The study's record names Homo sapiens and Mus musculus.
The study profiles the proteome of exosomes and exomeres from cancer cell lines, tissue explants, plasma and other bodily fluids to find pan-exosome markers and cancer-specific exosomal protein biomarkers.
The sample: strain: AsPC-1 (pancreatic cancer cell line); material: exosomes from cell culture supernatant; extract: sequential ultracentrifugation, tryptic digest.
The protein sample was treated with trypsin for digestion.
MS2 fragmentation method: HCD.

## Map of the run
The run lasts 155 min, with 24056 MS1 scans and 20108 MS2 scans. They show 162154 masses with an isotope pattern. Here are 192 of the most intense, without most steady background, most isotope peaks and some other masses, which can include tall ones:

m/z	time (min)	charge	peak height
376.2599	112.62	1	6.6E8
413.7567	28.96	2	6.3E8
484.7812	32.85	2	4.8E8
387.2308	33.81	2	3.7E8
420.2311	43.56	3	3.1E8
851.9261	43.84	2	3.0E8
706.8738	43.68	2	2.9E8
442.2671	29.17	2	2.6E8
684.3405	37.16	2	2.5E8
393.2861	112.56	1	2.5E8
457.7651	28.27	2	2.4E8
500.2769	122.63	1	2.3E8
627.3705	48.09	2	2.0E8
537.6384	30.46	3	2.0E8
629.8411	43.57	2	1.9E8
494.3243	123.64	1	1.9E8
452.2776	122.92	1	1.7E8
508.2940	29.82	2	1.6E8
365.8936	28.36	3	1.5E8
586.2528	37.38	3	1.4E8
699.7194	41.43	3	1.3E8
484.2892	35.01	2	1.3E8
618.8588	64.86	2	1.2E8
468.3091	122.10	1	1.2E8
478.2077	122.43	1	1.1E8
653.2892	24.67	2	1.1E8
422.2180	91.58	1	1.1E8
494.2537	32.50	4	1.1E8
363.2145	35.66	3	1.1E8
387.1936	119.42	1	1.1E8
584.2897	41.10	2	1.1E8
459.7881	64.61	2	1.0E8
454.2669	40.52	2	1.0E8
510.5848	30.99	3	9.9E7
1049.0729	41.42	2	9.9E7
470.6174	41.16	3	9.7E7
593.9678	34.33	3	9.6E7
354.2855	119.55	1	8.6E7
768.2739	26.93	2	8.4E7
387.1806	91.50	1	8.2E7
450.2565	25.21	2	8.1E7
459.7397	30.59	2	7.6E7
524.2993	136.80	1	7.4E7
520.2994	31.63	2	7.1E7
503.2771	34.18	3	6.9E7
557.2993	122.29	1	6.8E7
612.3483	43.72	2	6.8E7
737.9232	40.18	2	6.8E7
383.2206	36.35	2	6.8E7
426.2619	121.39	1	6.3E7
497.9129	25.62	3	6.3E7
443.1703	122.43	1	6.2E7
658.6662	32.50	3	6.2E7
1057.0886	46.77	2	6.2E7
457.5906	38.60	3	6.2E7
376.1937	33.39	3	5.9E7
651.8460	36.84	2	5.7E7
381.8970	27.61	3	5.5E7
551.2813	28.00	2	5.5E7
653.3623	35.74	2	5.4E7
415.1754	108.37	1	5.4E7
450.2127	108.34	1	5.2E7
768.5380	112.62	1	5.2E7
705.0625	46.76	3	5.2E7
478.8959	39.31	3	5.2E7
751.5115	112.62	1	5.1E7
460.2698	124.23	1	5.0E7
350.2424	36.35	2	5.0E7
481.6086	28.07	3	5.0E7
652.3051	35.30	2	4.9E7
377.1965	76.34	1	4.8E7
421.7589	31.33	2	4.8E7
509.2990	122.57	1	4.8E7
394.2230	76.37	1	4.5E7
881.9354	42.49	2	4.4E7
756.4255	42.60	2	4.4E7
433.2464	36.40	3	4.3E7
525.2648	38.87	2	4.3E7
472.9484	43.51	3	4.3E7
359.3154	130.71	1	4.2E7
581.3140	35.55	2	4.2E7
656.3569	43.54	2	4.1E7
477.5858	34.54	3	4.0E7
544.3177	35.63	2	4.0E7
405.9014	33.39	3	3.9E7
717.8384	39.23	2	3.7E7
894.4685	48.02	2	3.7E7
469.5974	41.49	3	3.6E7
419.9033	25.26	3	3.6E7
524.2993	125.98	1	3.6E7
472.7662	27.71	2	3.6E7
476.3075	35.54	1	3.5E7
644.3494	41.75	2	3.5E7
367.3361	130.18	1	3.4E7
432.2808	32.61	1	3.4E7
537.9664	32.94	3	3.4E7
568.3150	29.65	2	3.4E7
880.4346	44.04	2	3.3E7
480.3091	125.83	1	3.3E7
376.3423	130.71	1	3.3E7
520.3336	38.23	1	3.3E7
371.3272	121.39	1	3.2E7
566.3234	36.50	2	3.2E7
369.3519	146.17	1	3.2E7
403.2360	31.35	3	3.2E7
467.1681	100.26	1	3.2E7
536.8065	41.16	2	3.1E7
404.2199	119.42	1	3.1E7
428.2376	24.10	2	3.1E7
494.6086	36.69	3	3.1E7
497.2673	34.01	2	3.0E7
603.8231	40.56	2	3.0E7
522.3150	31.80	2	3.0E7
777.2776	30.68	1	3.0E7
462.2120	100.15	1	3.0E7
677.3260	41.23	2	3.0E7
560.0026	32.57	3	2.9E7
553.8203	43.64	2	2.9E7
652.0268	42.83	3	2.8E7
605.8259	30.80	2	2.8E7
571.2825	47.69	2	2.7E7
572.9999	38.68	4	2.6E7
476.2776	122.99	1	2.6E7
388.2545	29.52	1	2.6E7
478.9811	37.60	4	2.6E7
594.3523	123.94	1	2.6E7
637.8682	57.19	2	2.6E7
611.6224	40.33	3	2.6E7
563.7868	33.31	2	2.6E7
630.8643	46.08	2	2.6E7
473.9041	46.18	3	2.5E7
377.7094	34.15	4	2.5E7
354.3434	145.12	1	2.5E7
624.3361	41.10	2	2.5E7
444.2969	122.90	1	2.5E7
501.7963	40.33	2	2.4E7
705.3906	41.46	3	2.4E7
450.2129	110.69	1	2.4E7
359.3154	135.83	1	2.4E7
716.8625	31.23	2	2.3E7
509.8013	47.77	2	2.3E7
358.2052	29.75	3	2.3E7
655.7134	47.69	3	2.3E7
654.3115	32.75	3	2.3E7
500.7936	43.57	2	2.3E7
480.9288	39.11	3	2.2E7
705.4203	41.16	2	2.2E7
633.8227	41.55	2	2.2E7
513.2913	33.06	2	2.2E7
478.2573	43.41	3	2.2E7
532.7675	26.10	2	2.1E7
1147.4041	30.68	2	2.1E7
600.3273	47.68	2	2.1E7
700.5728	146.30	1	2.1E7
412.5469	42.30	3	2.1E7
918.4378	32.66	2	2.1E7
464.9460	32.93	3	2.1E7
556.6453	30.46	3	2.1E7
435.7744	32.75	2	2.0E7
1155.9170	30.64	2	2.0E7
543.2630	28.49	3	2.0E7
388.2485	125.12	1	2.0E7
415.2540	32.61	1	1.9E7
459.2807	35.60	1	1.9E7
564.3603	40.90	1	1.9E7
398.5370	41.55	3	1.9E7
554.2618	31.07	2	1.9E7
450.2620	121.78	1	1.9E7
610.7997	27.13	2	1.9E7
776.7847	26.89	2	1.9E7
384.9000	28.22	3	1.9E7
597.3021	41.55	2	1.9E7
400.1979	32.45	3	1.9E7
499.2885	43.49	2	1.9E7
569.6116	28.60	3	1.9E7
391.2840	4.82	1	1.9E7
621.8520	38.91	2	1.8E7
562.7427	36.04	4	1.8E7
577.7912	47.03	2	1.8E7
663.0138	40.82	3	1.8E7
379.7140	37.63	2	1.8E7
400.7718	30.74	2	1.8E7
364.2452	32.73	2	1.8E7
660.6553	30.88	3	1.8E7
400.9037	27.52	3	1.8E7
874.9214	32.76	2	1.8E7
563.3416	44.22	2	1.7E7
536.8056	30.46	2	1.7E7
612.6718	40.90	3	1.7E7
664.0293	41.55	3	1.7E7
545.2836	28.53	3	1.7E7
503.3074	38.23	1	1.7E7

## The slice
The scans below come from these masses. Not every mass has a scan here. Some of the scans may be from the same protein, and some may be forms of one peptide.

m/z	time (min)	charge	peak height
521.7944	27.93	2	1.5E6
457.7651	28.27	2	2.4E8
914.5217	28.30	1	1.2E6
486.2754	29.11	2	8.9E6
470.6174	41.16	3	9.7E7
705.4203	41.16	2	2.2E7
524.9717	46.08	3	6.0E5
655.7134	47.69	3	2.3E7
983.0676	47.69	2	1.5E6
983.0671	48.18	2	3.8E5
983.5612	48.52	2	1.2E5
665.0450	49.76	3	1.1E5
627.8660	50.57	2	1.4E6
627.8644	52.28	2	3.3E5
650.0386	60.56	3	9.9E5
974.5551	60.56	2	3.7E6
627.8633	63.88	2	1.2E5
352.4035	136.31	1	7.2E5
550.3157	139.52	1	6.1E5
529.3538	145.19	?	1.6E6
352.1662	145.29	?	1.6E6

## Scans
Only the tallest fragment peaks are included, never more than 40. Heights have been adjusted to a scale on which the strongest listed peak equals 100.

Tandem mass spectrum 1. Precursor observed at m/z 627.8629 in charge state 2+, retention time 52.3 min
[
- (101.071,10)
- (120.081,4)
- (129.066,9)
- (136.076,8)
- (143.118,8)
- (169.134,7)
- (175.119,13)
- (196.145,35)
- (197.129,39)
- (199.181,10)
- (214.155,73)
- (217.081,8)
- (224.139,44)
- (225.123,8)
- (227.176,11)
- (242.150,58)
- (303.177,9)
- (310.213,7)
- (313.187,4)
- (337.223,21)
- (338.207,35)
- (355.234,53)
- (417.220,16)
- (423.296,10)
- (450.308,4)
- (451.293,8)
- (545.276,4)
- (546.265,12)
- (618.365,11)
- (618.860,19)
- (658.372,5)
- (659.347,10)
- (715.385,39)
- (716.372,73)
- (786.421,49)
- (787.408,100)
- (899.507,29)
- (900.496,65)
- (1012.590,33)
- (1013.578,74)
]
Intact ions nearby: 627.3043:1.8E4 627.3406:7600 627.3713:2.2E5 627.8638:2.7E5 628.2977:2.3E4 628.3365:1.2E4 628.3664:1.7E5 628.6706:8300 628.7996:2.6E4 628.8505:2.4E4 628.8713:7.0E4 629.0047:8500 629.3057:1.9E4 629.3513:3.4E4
Matches:
* QLLLAGLQ[Deamidated]NAGR, 90%
* QLLLAGLQN[Deamidated]AGR, 5%
The site of the modification is ambiguous.
Source protein: Gag-Pol polyprotein (Q1KYL9, Mus musculus)
What each peak is (first sequence): 101.071 a1, 129.066 int(AG), 175.119 y1, 199.181 int(LL-28), 214.155 a2, 224.139 b2-18, 225.123 b2-17, 227.176 int(LL), 242.150 b2, 303.177 y3, 337.223 b3-18, 338.207 b3-17, 355.234 b3, 417.220 y4, 450.308 b4-18, 451.293 b4-17, 546.265 y5, 618.860 precursor-18^2+, 659.347 y6, 716.372 y7, 787.408 y8, 900.496 y9, 1013.578 y10

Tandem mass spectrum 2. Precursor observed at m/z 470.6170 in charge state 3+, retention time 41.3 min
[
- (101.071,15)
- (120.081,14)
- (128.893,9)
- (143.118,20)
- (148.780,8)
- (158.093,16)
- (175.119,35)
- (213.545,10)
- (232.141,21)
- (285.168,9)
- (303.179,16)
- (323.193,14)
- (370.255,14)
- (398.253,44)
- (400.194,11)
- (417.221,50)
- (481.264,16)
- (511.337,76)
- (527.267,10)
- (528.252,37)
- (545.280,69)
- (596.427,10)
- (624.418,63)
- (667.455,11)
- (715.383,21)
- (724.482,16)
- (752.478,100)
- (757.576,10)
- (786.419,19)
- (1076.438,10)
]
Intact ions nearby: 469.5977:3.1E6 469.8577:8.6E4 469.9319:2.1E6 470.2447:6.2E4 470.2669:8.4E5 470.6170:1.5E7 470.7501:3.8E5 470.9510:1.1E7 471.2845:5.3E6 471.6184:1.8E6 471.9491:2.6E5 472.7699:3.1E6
Compared with scan 1, this peptide measures about 155.12 Da heavier. Shared peaks include scan 1's y1, y3 and y4.
Matches:
* RQLLLAGLQNAGR, 99%
Source protein: Gag-Pol polyprotein (Q1KYL9, Mus musculus)
What each peak is: 101.071 immonium Q, 158.093 y1-17, 175.119 y1, 232.141 y2, 285.168 b2, 303.179 y3, 370.255 a3, 398.253 b3, 400.194 y4-17, 417.221 y4, 511.337 b4, 528.252 y5-17, 545.280 y5, 596.427 a5, 624.418 b5, 715.383 y7, 724.482 a7, 752.478 b7, 786.419 y8

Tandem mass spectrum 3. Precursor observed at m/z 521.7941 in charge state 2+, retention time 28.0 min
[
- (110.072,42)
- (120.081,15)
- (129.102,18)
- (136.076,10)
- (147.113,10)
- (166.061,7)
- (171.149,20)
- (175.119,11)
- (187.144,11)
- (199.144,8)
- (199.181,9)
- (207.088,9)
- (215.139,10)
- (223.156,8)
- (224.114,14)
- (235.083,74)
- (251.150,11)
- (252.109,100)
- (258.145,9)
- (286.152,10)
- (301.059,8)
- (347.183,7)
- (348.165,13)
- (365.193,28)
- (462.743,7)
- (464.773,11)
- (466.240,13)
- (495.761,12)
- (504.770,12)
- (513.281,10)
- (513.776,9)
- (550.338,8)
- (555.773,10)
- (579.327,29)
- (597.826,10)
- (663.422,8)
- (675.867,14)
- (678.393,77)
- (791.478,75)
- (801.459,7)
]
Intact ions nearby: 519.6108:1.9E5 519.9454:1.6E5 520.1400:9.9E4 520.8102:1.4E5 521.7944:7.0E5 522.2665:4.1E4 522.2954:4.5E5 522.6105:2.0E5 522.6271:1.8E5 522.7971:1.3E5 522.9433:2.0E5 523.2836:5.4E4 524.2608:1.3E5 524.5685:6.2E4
Matches:
* NHLVLYRQ, 99%
Source protein: Gag-Pol polyprotein (Q1KYL9, Mus musculus)
What each peak is: 110.072 immonium H, 136.076 immonium Y, 223.156 int(HL-28), 224.114 a2, 235.083 b2-17, 251.150 int(HL), 252.109 b2, 286.152 y2-17, 347.183 b3-18, 348.165 b3-17, 365.193 b3, 464.773 y7^2+, 466.240 y3, 513.281 precursor-17^2+, 579.327 y4, 678.393 y5, 791.478 y6

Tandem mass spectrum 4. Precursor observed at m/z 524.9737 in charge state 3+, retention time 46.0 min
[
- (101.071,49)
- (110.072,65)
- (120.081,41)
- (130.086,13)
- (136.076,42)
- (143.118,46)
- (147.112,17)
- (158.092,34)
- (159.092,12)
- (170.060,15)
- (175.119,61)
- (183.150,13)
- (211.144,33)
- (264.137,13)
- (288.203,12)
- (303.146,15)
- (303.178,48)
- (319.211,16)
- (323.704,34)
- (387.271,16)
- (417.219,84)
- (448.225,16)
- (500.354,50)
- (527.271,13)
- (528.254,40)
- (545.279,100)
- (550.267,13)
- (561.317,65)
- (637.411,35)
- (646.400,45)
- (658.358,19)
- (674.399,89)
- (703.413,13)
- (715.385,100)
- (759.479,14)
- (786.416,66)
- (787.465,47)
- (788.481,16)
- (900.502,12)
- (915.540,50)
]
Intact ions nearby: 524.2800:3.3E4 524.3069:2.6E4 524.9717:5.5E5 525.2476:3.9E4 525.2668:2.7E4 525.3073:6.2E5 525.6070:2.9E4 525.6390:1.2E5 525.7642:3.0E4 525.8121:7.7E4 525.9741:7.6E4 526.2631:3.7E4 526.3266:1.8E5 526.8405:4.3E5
Relative to scan 2, the neutral mass is about 163.07 Da heavier. Recurring here: that scan's y1, y3, y4, y5, y7 and y8. Shifted by that mass: that scan's b3 to 561.317 (b4 here), b4 to 674.399 (b5 here), b7 to 915.540 (b8 here).
Matches:
* YRQLLLAGLQNAGR, 99%
Source protein: Gag-Pol polyprotein (Q1KYL9, Mus musculus)
What each peak is: 101.071 immonium Q, 136.076 immonium Y, 158.092 y1-17, 175.119 y1, 303.146 b2-17, 303.178 y3, 417.219 y4, 448.225 b3, 528.254 y5-17, 545.279 y5, 561.317 b4, 646.400 a5, 658.358 y6, 674.399 b5, 715.385 y7, 786.416 y8, 915.540 b8

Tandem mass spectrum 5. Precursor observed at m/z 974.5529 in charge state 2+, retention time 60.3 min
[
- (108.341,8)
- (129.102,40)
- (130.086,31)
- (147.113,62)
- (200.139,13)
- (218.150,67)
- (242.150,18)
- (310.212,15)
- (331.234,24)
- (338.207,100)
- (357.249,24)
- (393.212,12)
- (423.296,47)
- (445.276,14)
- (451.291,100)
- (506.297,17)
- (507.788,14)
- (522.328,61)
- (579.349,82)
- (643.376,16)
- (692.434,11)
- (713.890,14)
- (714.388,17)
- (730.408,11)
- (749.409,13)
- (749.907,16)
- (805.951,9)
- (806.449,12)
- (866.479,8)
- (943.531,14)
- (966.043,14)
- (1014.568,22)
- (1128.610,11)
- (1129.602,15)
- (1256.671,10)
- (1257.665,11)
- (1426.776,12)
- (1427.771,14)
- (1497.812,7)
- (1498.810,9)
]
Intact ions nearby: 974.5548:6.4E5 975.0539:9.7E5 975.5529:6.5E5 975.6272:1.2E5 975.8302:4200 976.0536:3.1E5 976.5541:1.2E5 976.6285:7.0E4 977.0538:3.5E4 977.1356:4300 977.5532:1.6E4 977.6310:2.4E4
Matches:
* [Gln->pyro-Glu]-QLLLAGLQNAGRSPTNLAK, 99%
Source protein: Gag-Pol polyprotein (Q1KYL9, Mus musculus)
What each peak is: 129.102 y1-18, 130.086 y1-17, 147.113 y1, 200.139 y2-18, 218.150 y2, 242.150 int(LQ), 310.212 a3, 331.234 y3, 338.207 b3, 423.296 a4, 445.276 y4, 451.291 b4, 507.788 y10^2+, 522.328 b5, 579.349 b6, 643.376 y6, 692.434 b7, 713.890 y14^2+, 714.388 y14^2+ isotope, 730.408 y7, 749.409 y15^2+, 749.907 y15^2+ isotope, 805.951 y16^2+, 806.449 y16^2+ isotope, 943.531 y9, 966.043 precursor-17^2+, 1014.568 y10, 1128.610 y11, 1256.671 y12, 1257.665 y12 isotope, 1426.776 y14, 1427.771 y14 isotope, 1497.812 y15, 1498.810 y15 isotope

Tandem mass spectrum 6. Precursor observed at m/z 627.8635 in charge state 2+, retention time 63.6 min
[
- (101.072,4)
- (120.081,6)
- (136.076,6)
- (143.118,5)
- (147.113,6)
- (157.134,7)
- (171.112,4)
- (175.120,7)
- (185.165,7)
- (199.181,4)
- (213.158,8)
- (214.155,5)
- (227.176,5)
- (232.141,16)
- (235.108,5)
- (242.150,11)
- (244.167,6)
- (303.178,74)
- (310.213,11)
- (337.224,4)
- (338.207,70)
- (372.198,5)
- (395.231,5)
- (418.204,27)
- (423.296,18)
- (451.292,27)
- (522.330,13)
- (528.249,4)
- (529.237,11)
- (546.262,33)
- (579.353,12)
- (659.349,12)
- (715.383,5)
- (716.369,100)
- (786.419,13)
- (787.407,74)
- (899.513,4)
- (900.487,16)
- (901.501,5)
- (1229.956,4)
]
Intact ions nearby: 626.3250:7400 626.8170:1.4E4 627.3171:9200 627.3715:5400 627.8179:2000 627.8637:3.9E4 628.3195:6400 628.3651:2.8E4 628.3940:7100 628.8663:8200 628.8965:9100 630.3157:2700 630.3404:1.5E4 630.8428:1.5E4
Same precursor as scan 1, but 11 min later. A modification may sit on another residue here, which would move the fragments between the two sites. The peaks in common include that scan's b2, y1, y3, y5, y6, y7, y8 and y9.
Matches:
* QLLLAGLQN[Deamidated]AGR, 99%
Source protein: Gag-Pol polyprotein (Q1KYL9, Mus musculus)
What each peak is: 101.072 a1, 143.118 int(GL-28), 171.112 int(GL), 175.120 y1, 199.181 int(LL-28), 214.155 a2, 227.176 int(LL), 232.141 y2, 242.150 b2, 303.178 y3, 337.224 b3-18, 338.207 b3-17, 418.204 y4, 451.292 b4-17, 522.330 b5-17, 529.237 y5-17, 546.262 y5, 579.353 b6-17, 659.349 y6, 716.369 y7, 787.407 y8, 900.487 y9

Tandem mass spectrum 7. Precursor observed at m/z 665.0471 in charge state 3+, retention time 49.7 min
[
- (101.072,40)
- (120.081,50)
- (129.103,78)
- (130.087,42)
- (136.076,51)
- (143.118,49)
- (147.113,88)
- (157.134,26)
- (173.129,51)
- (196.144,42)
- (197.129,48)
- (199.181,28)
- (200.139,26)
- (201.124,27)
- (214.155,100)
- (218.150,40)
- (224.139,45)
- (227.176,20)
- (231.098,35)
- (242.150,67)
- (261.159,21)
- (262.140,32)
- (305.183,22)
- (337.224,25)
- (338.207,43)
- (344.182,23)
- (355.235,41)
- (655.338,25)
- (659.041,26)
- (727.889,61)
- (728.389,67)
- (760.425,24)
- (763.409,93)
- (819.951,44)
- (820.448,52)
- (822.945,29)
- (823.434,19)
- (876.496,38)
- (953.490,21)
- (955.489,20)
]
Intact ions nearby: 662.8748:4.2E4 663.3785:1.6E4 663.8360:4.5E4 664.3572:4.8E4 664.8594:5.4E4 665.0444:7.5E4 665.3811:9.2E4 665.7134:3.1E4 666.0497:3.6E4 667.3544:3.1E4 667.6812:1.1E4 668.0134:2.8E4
Matches:
* QLLLAGLQNAGRS[Formyl]PTNLAK, 25%
* QLLLAGLQNAGRSPT[Formyl]NLAK, 10%
* none of these, 65%
The site of the modification is ambiguous.
Source protein: Gag-Pol polyprotein (Q1KYL9, Mus musculus), if the peptide is right
What each peak is (first sequence): 101.072 a1, 129.103 y1-18, 130.087 y1-17, 147.113 y1, 199.181 int(LL-28), 200.139 y2-18, 201.124 y2-17, 214.155 a2, 218.150 y2, 224.139 b2-18, 227.176 int(LL), 242.150 b2, 337.224 b3-18, 338.207 b3-17, 355.235 b3, 659.041 precursor-18^3+, 727.889 y14^2+, 728.389 y14^2+ isotope, 763.409 y15^2+, 819.951 y16^2+, 820.448 y16^2+ isotope, 822.945 b16-18^2+, 823.434 b16-17^2+, 876.496 y17^2+

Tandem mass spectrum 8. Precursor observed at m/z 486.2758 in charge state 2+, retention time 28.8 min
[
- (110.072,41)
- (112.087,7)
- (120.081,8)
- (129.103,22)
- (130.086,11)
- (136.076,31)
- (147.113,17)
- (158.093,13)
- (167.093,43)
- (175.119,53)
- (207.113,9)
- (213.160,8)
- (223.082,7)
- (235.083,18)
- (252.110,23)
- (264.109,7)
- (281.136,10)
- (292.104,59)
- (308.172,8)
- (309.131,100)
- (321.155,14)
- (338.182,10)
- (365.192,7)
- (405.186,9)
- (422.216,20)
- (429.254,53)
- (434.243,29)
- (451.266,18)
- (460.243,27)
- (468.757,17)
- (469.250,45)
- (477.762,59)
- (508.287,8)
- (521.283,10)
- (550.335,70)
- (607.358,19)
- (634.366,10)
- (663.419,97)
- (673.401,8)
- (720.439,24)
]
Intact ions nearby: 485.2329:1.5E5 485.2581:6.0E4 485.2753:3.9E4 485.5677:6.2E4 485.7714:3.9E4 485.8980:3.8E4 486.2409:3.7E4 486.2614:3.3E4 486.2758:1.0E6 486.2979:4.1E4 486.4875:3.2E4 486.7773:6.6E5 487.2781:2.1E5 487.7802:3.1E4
Matches:
* NH[Carbamidomethyl]LVLYR, 70%
* none of these, 30%
Source protein: Gag-Pol polyprotein (Q1KYL9, Mus musculus), if the peptide is right
What each peak is: 110.072 immonium H, 112.087 immonium R-17, 136.076 immonium Y, 158.093 y1-17, 175.119 y1, 213.160 int(LV), 281.136 a2, 292.104 b2-17, 308.172 int(H[Carbamidomethyl]L), 309.131 b2, 321.155 y2-17, 338.182 y2, 405.186 b3-17, 422.216 b3, 429.254 y6^2+, 434.243 y3-17, 451.266 y3, 477.762 precursor-17^2+, 521.283 b4, 550.335 y4, 634.366 b5, 663.419 y5

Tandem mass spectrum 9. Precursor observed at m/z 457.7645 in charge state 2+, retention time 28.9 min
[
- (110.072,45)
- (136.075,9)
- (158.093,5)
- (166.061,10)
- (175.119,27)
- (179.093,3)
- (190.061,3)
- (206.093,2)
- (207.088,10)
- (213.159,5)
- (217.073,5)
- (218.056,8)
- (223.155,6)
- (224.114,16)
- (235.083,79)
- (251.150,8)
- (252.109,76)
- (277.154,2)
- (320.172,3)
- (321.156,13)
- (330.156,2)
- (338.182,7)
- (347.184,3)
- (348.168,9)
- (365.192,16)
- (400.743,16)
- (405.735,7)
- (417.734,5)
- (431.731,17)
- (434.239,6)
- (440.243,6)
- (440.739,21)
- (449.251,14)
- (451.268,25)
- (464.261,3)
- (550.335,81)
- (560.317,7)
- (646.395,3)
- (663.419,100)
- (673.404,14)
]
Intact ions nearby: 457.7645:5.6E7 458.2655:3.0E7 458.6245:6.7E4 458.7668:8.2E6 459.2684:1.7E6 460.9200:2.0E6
Compared with scan 3, this peptide measures about 128.06 Da lighter. Recurring here: scan 3's b2 and b3. Moved by the same mass, divided by the ion's charge: that scan's y3 to 338.182 (y2 here), y4 to 451.268 (y3 here), y5 to 550.335 (y4 here), y6 to 663.419 (y5 here), y7^2+ to 400.743 (y6^2+ here).
Matches:
* NHLVLYR, 99%
Source protein: Gag-Pol polyprotein (Q1KYL9, Mus musculus)
What each peak is: 110.072 immonium H, 136.075 immonium Y, 158.093 y1-17, 175.119 y1, 213.159 int(LV), 223.155 int(HL-28), 224.114 a2, 235.083 b2-17, 251.150 int(HL), 252.109 b2, 277.154 int(LY), 320.172 y2-18, 321.156 y2-17, 338.182 y2, 347.184 b3-18, 348.168 b3-17, 365.192 b3, 400.743 y6^2+, 434.239 y3-17, 449.251 precursor-17^2+, 451.268 y3, 464.261 b4, 550.335 y4, 560.317 b5-17, 646.395 y5-17, 663.419 y5

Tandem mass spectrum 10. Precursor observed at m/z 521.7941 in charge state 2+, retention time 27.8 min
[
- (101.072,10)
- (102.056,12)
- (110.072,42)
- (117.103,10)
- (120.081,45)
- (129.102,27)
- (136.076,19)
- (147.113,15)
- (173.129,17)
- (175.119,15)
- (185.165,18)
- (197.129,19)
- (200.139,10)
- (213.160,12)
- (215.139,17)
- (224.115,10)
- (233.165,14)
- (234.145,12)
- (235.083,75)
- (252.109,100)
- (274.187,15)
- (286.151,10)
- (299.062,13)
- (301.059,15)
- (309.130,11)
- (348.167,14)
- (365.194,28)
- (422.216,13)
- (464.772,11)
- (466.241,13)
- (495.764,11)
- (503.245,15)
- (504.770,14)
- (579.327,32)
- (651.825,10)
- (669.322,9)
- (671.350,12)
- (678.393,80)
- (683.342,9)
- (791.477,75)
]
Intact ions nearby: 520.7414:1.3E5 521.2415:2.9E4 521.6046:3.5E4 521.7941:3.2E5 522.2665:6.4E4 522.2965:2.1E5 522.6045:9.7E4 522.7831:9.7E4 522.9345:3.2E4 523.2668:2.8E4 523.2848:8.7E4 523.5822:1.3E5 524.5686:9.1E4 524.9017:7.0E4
Same precursor as scan 3 and at about the same time. Shared peaks include that scan's b2, b3, y3, y4, y5, y6 and y7^2+.
Matches:
* NHLVLYRQ, 99%
Source protein: Gag-Pol polyprotein (Q1KYL9, Mus musculus)
What each peak is: 101.072 immonium Q, 110.072 immonium H, 136.076 immonium Y, 185.165 int(LV-28), 213.160 int(LV), 224.115 a2, 235.083 b2-17, 252.109 b2, 286.151 y2-17, 348.167 b3-17, 365.194 b3, 464.772 y7^2+, 466.241 y3, 579.327 y4, 678.393 y5, 791.477 y6

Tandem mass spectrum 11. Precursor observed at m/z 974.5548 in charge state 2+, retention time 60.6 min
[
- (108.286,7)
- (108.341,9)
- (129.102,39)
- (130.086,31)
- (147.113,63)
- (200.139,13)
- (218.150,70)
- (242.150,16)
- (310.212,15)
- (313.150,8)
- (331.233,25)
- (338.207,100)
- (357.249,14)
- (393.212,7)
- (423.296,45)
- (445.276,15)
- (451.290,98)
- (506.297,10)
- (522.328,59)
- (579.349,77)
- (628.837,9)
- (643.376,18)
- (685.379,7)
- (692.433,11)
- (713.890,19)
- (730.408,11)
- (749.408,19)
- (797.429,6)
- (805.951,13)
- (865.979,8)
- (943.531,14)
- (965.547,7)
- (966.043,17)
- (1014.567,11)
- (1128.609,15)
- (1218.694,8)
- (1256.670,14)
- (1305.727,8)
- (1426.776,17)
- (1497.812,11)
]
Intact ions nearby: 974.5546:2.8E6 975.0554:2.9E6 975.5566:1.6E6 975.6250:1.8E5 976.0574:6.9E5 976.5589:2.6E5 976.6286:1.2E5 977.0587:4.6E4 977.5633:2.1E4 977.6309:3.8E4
Same precursor as scan 5 and at about the same time. Shared peaks include scan 5's y10, y11, y12, y14, y14^2+, y15, y15^2+ and y16^2+.
Matches:
* [Gln->pyro-Glu]-QLLLAGLQNAGRSPTNLAK, 99%
Source protein: Gag-Pol polyprotein (Q1KYL9, Mus musculus)
What each peak is: 129.102 y1-18, 130.086 y1-17, 147.113 y1, 200.139 y2-18, 218.150 y2, 242.150 int(LQ), 310.212 a3, 313.150 int(PTN), 331.233 y3, 338.207 b3, 423.296 a4, 445.276 y4, 451.290 b4, 522.328 b5, 579.349 b6, 628.837 y12^2+, 643.376 y6, 685.379 y13^2+, 692.433 b7, 713.890 y14^2+, 730.408 y7, 749.408 y15^2+, 805.951 y16^2+, 865.979 b17^2+, 943.531 y9, 965.547 precursor-18^2+, 966.043 precursor-17^2+, 1014.567 y10, 1128.609 y11, 1218.694 b12, 1256.670 y12, 1305.727 b13, 1426.776 y14, 1497.812 y15

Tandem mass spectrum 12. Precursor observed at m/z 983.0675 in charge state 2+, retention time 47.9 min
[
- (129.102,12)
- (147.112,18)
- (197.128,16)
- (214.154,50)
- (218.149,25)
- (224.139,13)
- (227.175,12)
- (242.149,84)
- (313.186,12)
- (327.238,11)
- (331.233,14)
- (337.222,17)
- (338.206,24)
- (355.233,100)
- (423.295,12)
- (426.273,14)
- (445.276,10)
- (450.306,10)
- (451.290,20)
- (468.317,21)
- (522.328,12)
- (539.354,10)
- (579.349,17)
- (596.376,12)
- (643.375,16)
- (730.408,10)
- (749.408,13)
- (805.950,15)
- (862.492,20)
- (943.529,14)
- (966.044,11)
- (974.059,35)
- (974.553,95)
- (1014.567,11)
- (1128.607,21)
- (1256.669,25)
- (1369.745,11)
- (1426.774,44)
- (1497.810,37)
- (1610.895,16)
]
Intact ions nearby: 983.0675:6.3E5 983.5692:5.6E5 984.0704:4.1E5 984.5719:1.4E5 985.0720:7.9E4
Against scan 11, this peptide measures about 17.03 Da heavier. The peaks in common include scan 11's y9, y10, y11, y12, y14, y15, y15^2+ and y16^2+. Shifted by that mass: scan 11's b3 to 355.233, b4 to 468.317, b5 to 539.354, b6 to 596.376.
Matches:
* QLLLAGLQNAGRSPTNLAK, 99%
Source protein: Gag-Pol polyprotein (Q1KYL9, Mus musculus)
What each peak is: 129.102 y1-18, 147.112 y1, 214.154 a2, 218.149 y2, 224.139 b2-18, 227.175 int(LL), 242.149 b2, 327.238 a3, 331.233 y3, 337.222 b3-18, 338.206 b3-17, 355.233 b3, 445.276 y4, 450.306 b4-18, 451.290 b4-17, 468.317 b4, 522.328 b5-17, 539.354 b5, 579.349 b6-17, 596.376 b6, 643.375 y6, 730.408 y7, 749.408 y15^2+, 805.950 y16^2+, 862.492 y17^2+, 943.529 y9, 974.059 precursor-18^2+, 974.553 precursor-17^2+, 1014.567 y10, 1128.607 y11, 1256.669 y12, 1369.745 y13, 1426.774 y14, 1497.810 y15, 1610.895 y16

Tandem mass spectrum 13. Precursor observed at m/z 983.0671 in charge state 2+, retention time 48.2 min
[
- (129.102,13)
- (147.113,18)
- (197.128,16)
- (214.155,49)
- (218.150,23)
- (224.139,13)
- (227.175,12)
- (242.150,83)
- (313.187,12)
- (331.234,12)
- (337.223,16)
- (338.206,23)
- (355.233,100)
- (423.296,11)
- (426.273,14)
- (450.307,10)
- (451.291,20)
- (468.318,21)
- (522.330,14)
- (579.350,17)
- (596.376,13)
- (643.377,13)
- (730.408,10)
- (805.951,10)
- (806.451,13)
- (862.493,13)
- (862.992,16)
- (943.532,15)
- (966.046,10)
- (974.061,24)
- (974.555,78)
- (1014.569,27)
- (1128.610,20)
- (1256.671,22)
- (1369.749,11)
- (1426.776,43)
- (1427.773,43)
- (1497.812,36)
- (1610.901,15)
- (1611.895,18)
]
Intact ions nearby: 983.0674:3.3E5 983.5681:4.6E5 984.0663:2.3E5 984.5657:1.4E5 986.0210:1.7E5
Same precursor as scan 12 and at about the same time. Recurring here: that scan's y11, y12, y13, y14, y15, y16, y16^2+ and y17^2+.
Matches:
* QLLLAGLQNAGRSPTNLAK, 99%
Source protein: Gag-Pol polyprotein (Q1KYL9, Mus musculus)
What each peak is: 129.102 y1-18, 147.113 y1, 214.155 a2, 218.150 y2, 224.139 b2-18, 227.175 int(LL), 242.150 b2, 331.234 y3, 337.223 b3-18, 338.206 b3-17, 355.233 b3, 450.307 b4-18, 451.291 b4-17, 468.318 b4, 522.330 b5-17, 579.350 b6-17, 596.376 b6, 643.377 y6, 730.408 y7, 805.951 y16^2+, 806.451 y16^2+ isotope, 862.493 y17^2+, 862.992 y17^2+ isotope, 943.532 y9, 974.061 precursor-18^2+, 974.555 precursor-17^2+, 1014.569 y10, 1128.610 y11, 1256.671 y12, 1369.749 y13, 1426.776 y14, 1427.773 y14 isotope, 1497.812 y15, 1610.901 y16, 1611.895 y16 isotope

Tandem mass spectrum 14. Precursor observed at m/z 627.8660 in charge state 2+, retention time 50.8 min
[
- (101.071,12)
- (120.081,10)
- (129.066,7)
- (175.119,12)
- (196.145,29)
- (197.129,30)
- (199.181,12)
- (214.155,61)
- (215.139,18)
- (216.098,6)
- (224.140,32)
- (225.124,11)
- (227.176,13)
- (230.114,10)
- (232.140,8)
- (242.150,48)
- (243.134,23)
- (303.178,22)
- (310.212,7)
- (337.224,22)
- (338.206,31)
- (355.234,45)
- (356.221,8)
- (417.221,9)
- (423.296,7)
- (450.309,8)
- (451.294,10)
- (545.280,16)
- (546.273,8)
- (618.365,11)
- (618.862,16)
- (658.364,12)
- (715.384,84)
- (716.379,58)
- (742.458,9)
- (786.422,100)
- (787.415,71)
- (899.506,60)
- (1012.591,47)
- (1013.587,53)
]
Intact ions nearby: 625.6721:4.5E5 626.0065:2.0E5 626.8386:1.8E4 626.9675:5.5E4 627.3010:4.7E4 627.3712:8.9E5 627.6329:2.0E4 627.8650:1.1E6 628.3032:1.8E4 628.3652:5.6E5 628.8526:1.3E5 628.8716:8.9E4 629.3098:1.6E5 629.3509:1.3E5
Matches:
* QLLLAGLQNAGR selected as M+1, 90%
Source protein: Gag-Pol polyprotein (Q1KYL9, Mus musculus)
What each peak is: 101.071 a1, 129.066 int(AG), 175.119 y1, 199.181 int(LL-28), 214.155 a2, 224.140 b2-18, 225.124 b2-17, 227.176 int(LL), 232.140 y2, 242.150 b2, 303.178 y3, 337.224 b3-18, 338.206 b3-17, 355.234 b3, 417.221 y4, 450.309 b4-18, 451.294 b4-17, 545.280 y5, 618.365 precursor-18^2+, 618.862 precursor-17^2+, 658.364 y6, 715.384 y7, 786.422 y8, 899.506 y9, 1012.591 y10, 1013.587 y10 isotope

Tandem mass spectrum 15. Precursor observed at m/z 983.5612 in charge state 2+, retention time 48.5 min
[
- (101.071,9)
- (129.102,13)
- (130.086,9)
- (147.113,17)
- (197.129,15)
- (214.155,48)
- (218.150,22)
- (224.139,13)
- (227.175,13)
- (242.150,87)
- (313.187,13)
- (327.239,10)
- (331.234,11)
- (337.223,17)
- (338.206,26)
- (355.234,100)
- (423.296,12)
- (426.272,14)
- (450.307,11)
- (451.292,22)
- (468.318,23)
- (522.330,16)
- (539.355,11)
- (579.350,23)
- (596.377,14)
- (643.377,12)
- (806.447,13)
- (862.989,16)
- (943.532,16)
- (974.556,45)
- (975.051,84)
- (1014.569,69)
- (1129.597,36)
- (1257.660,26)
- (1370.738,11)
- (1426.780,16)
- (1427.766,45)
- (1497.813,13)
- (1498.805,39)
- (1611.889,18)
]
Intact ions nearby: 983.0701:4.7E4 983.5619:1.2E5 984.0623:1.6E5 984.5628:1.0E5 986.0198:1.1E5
Against scan 12, the neutral mass is about 0.99 Da heavier. The peaks in common include scan 12's b5, b6, y1, y2, y3, y6, y9 and y10. Shifted by that mass: scan 12's y11 to 1129.597, y12 to 1257.660, y13 to 1370.738, y14 to 1427.766, y15 to 1498.805.
Matches:
* QLLLAGLQN[Deamidated]AGRSPTNLAK, 99%
Source protein: Gag-Pol polyprotein (Q1KYL9, Mus musculus)
What each peak is: 101.071 a1, 129.102 y1-18, 130.086 y1-17, 147.113 y1, 214.155 a2, 218.150 y2, 224.139 b2-18, 227.175 int(LL), 242.150 b2, 327.239 a3, 331.234 y3, 337.223 b3-18, 338.206 b3-17, 355.234 b3, 450.307 b4-18, 451.292 b4-17, 468.318 b4, 522.330 b5-17, 539.355 b5, 579.350 b6-17, 596.377 b6, 643.377 y6, 806.447 y16^2+, 862.989 y17^2+, 943.532 y9, 974.556 precursor-18^2+, 975.051 precursor-17^2+, 1014.569 y10, 1129.597 y11, 1257.660 y12, 1370.738 y13, 1427.766 y14, 1498.805 y15, 1611.889 y16

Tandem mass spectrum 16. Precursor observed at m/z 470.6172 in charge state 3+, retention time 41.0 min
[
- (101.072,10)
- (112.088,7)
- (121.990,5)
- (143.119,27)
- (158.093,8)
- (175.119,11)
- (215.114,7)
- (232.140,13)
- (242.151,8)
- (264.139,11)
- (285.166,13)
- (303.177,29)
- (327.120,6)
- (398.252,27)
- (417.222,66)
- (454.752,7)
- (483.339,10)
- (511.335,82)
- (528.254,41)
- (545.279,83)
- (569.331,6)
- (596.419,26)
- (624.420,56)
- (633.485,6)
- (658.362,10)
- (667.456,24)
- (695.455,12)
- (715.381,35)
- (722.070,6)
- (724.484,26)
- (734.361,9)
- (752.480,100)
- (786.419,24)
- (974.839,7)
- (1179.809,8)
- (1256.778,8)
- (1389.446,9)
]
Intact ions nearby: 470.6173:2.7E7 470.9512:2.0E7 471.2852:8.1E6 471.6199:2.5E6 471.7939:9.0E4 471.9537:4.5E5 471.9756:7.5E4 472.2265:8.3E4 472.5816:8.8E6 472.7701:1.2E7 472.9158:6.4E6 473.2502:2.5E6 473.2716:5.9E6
Same precursor as scan 2 and at about the same time. Recurring here: scan 2's b7, y1, y2, y3, y4, y5, y7 and y8.
Matches:
* RQLLLAGLQNAGR, 99%
Source protein: Gag-Pol polyprotein (Q1KYL9, Mus musculus)
What each peak is: 101.072 immonium Q, 112.088 immonium R-17, 158.093 y1-17, 175.119 y1, 215.114 y2-17, 232.140 y2, 242.151 int(QL), 285.166 b2, 303.177 y3, 398.252 b3, 417.222 y4, 483.339 a4, 511.335 b4, 528.254 y5-17, 545.279 y5, 596.419 a5, 624.420 b5, 658.362 y6, 667.456 a6, 695.455 b6, 715.381 y7, 724.484 a7, 752.480 b7, 786.419 y8

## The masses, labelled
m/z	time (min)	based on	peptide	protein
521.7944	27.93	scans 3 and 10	NHLVLYRQ	Gag-Pol polyprotein (Q1KYL9)
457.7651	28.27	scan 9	NHLVLYR	Gag-Pol polyprotein (Q1KYL9)
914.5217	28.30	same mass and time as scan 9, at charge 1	NHLVLYR	Gag-Pol polyprotein (Q1KYL9)
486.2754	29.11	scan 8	NH[Carbamidomethyl]LVLYR (uncertain)	Gag-Pol polyprotein (Q1KYL9), if the peptide is right
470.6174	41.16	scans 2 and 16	RQLLLAGLQNAGR	Gag-Pol polyprotein (Q1KYL9)
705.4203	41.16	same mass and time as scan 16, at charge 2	RQLLLAGLQNAGR	Gag-Pol polyprotein (Q1KYL9)
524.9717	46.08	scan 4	YRQLLLAGLQNAGR	Gag-Pol polyprotein (Q1KYL9)
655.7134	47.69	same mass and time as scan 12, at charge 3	QLLLAGLQNAGRSPTNLAK	Gag-Pol polyprotein (Q1KYL9)
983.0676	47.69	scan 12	QLLLAGLQNAGRSPTNLAK	Gag-Pol polyprotein (Q1KYL9)
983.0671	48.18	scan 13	QLLLAGLQNAGRSPTNLAK	Gag-Pol polyprotein (Q1KYL9)
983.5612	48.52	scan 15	QLLLAGLQN[Deamidated]AGRSPTNLAK	Gag-Pol polyprotein (Q1KYL9)
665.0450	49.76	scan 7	QLLLAGLQNAGRS[Formyl]PTNLAK (only a guess)	Gag-Pol polyprotein (Q1KYL9), if the peptide is right
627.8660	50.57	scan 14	QLLLAGLQNAGR selected as M+1	Gag-Pol polyprotein (Q1KYL9)
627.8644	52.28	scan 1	QLLLAGLQ[Deamidated]NAGR (site uncertain)	Gag-Pol polyprotein (Q1KYL9)
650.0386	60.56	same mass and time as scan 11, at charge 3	[Gln->pyro-Glu]-QLLLAGLQNAGRSPTNLAK	Gag-Pol polyprotein (Q1KYL9)
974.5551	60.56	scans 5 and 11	[Gln->pyro-Glu]-QLLLAGLQNAGRSPTNLAK	Gag-Pol polyprotein (Q1KYL9)
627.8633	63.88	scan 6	QLLLAGLQN[Deamidated]AGR	Gag-Pol polyprotein (Q1KYL9)
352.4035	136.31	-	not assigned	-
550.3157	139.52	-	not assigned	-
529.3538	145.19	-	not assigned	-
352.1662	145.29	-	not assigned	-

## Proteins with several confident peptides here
- Scans 1, 2, 3, 4, 5, 6, 9, 10, 11, 12, 13, 14, 15 and 16: 6 peptides of Gag-Pol polyprotein (Q1KYL9, Mus musculus). These scans cover residues 327-352 of its 1734 residues. Scans 7 and 8 may belong here too.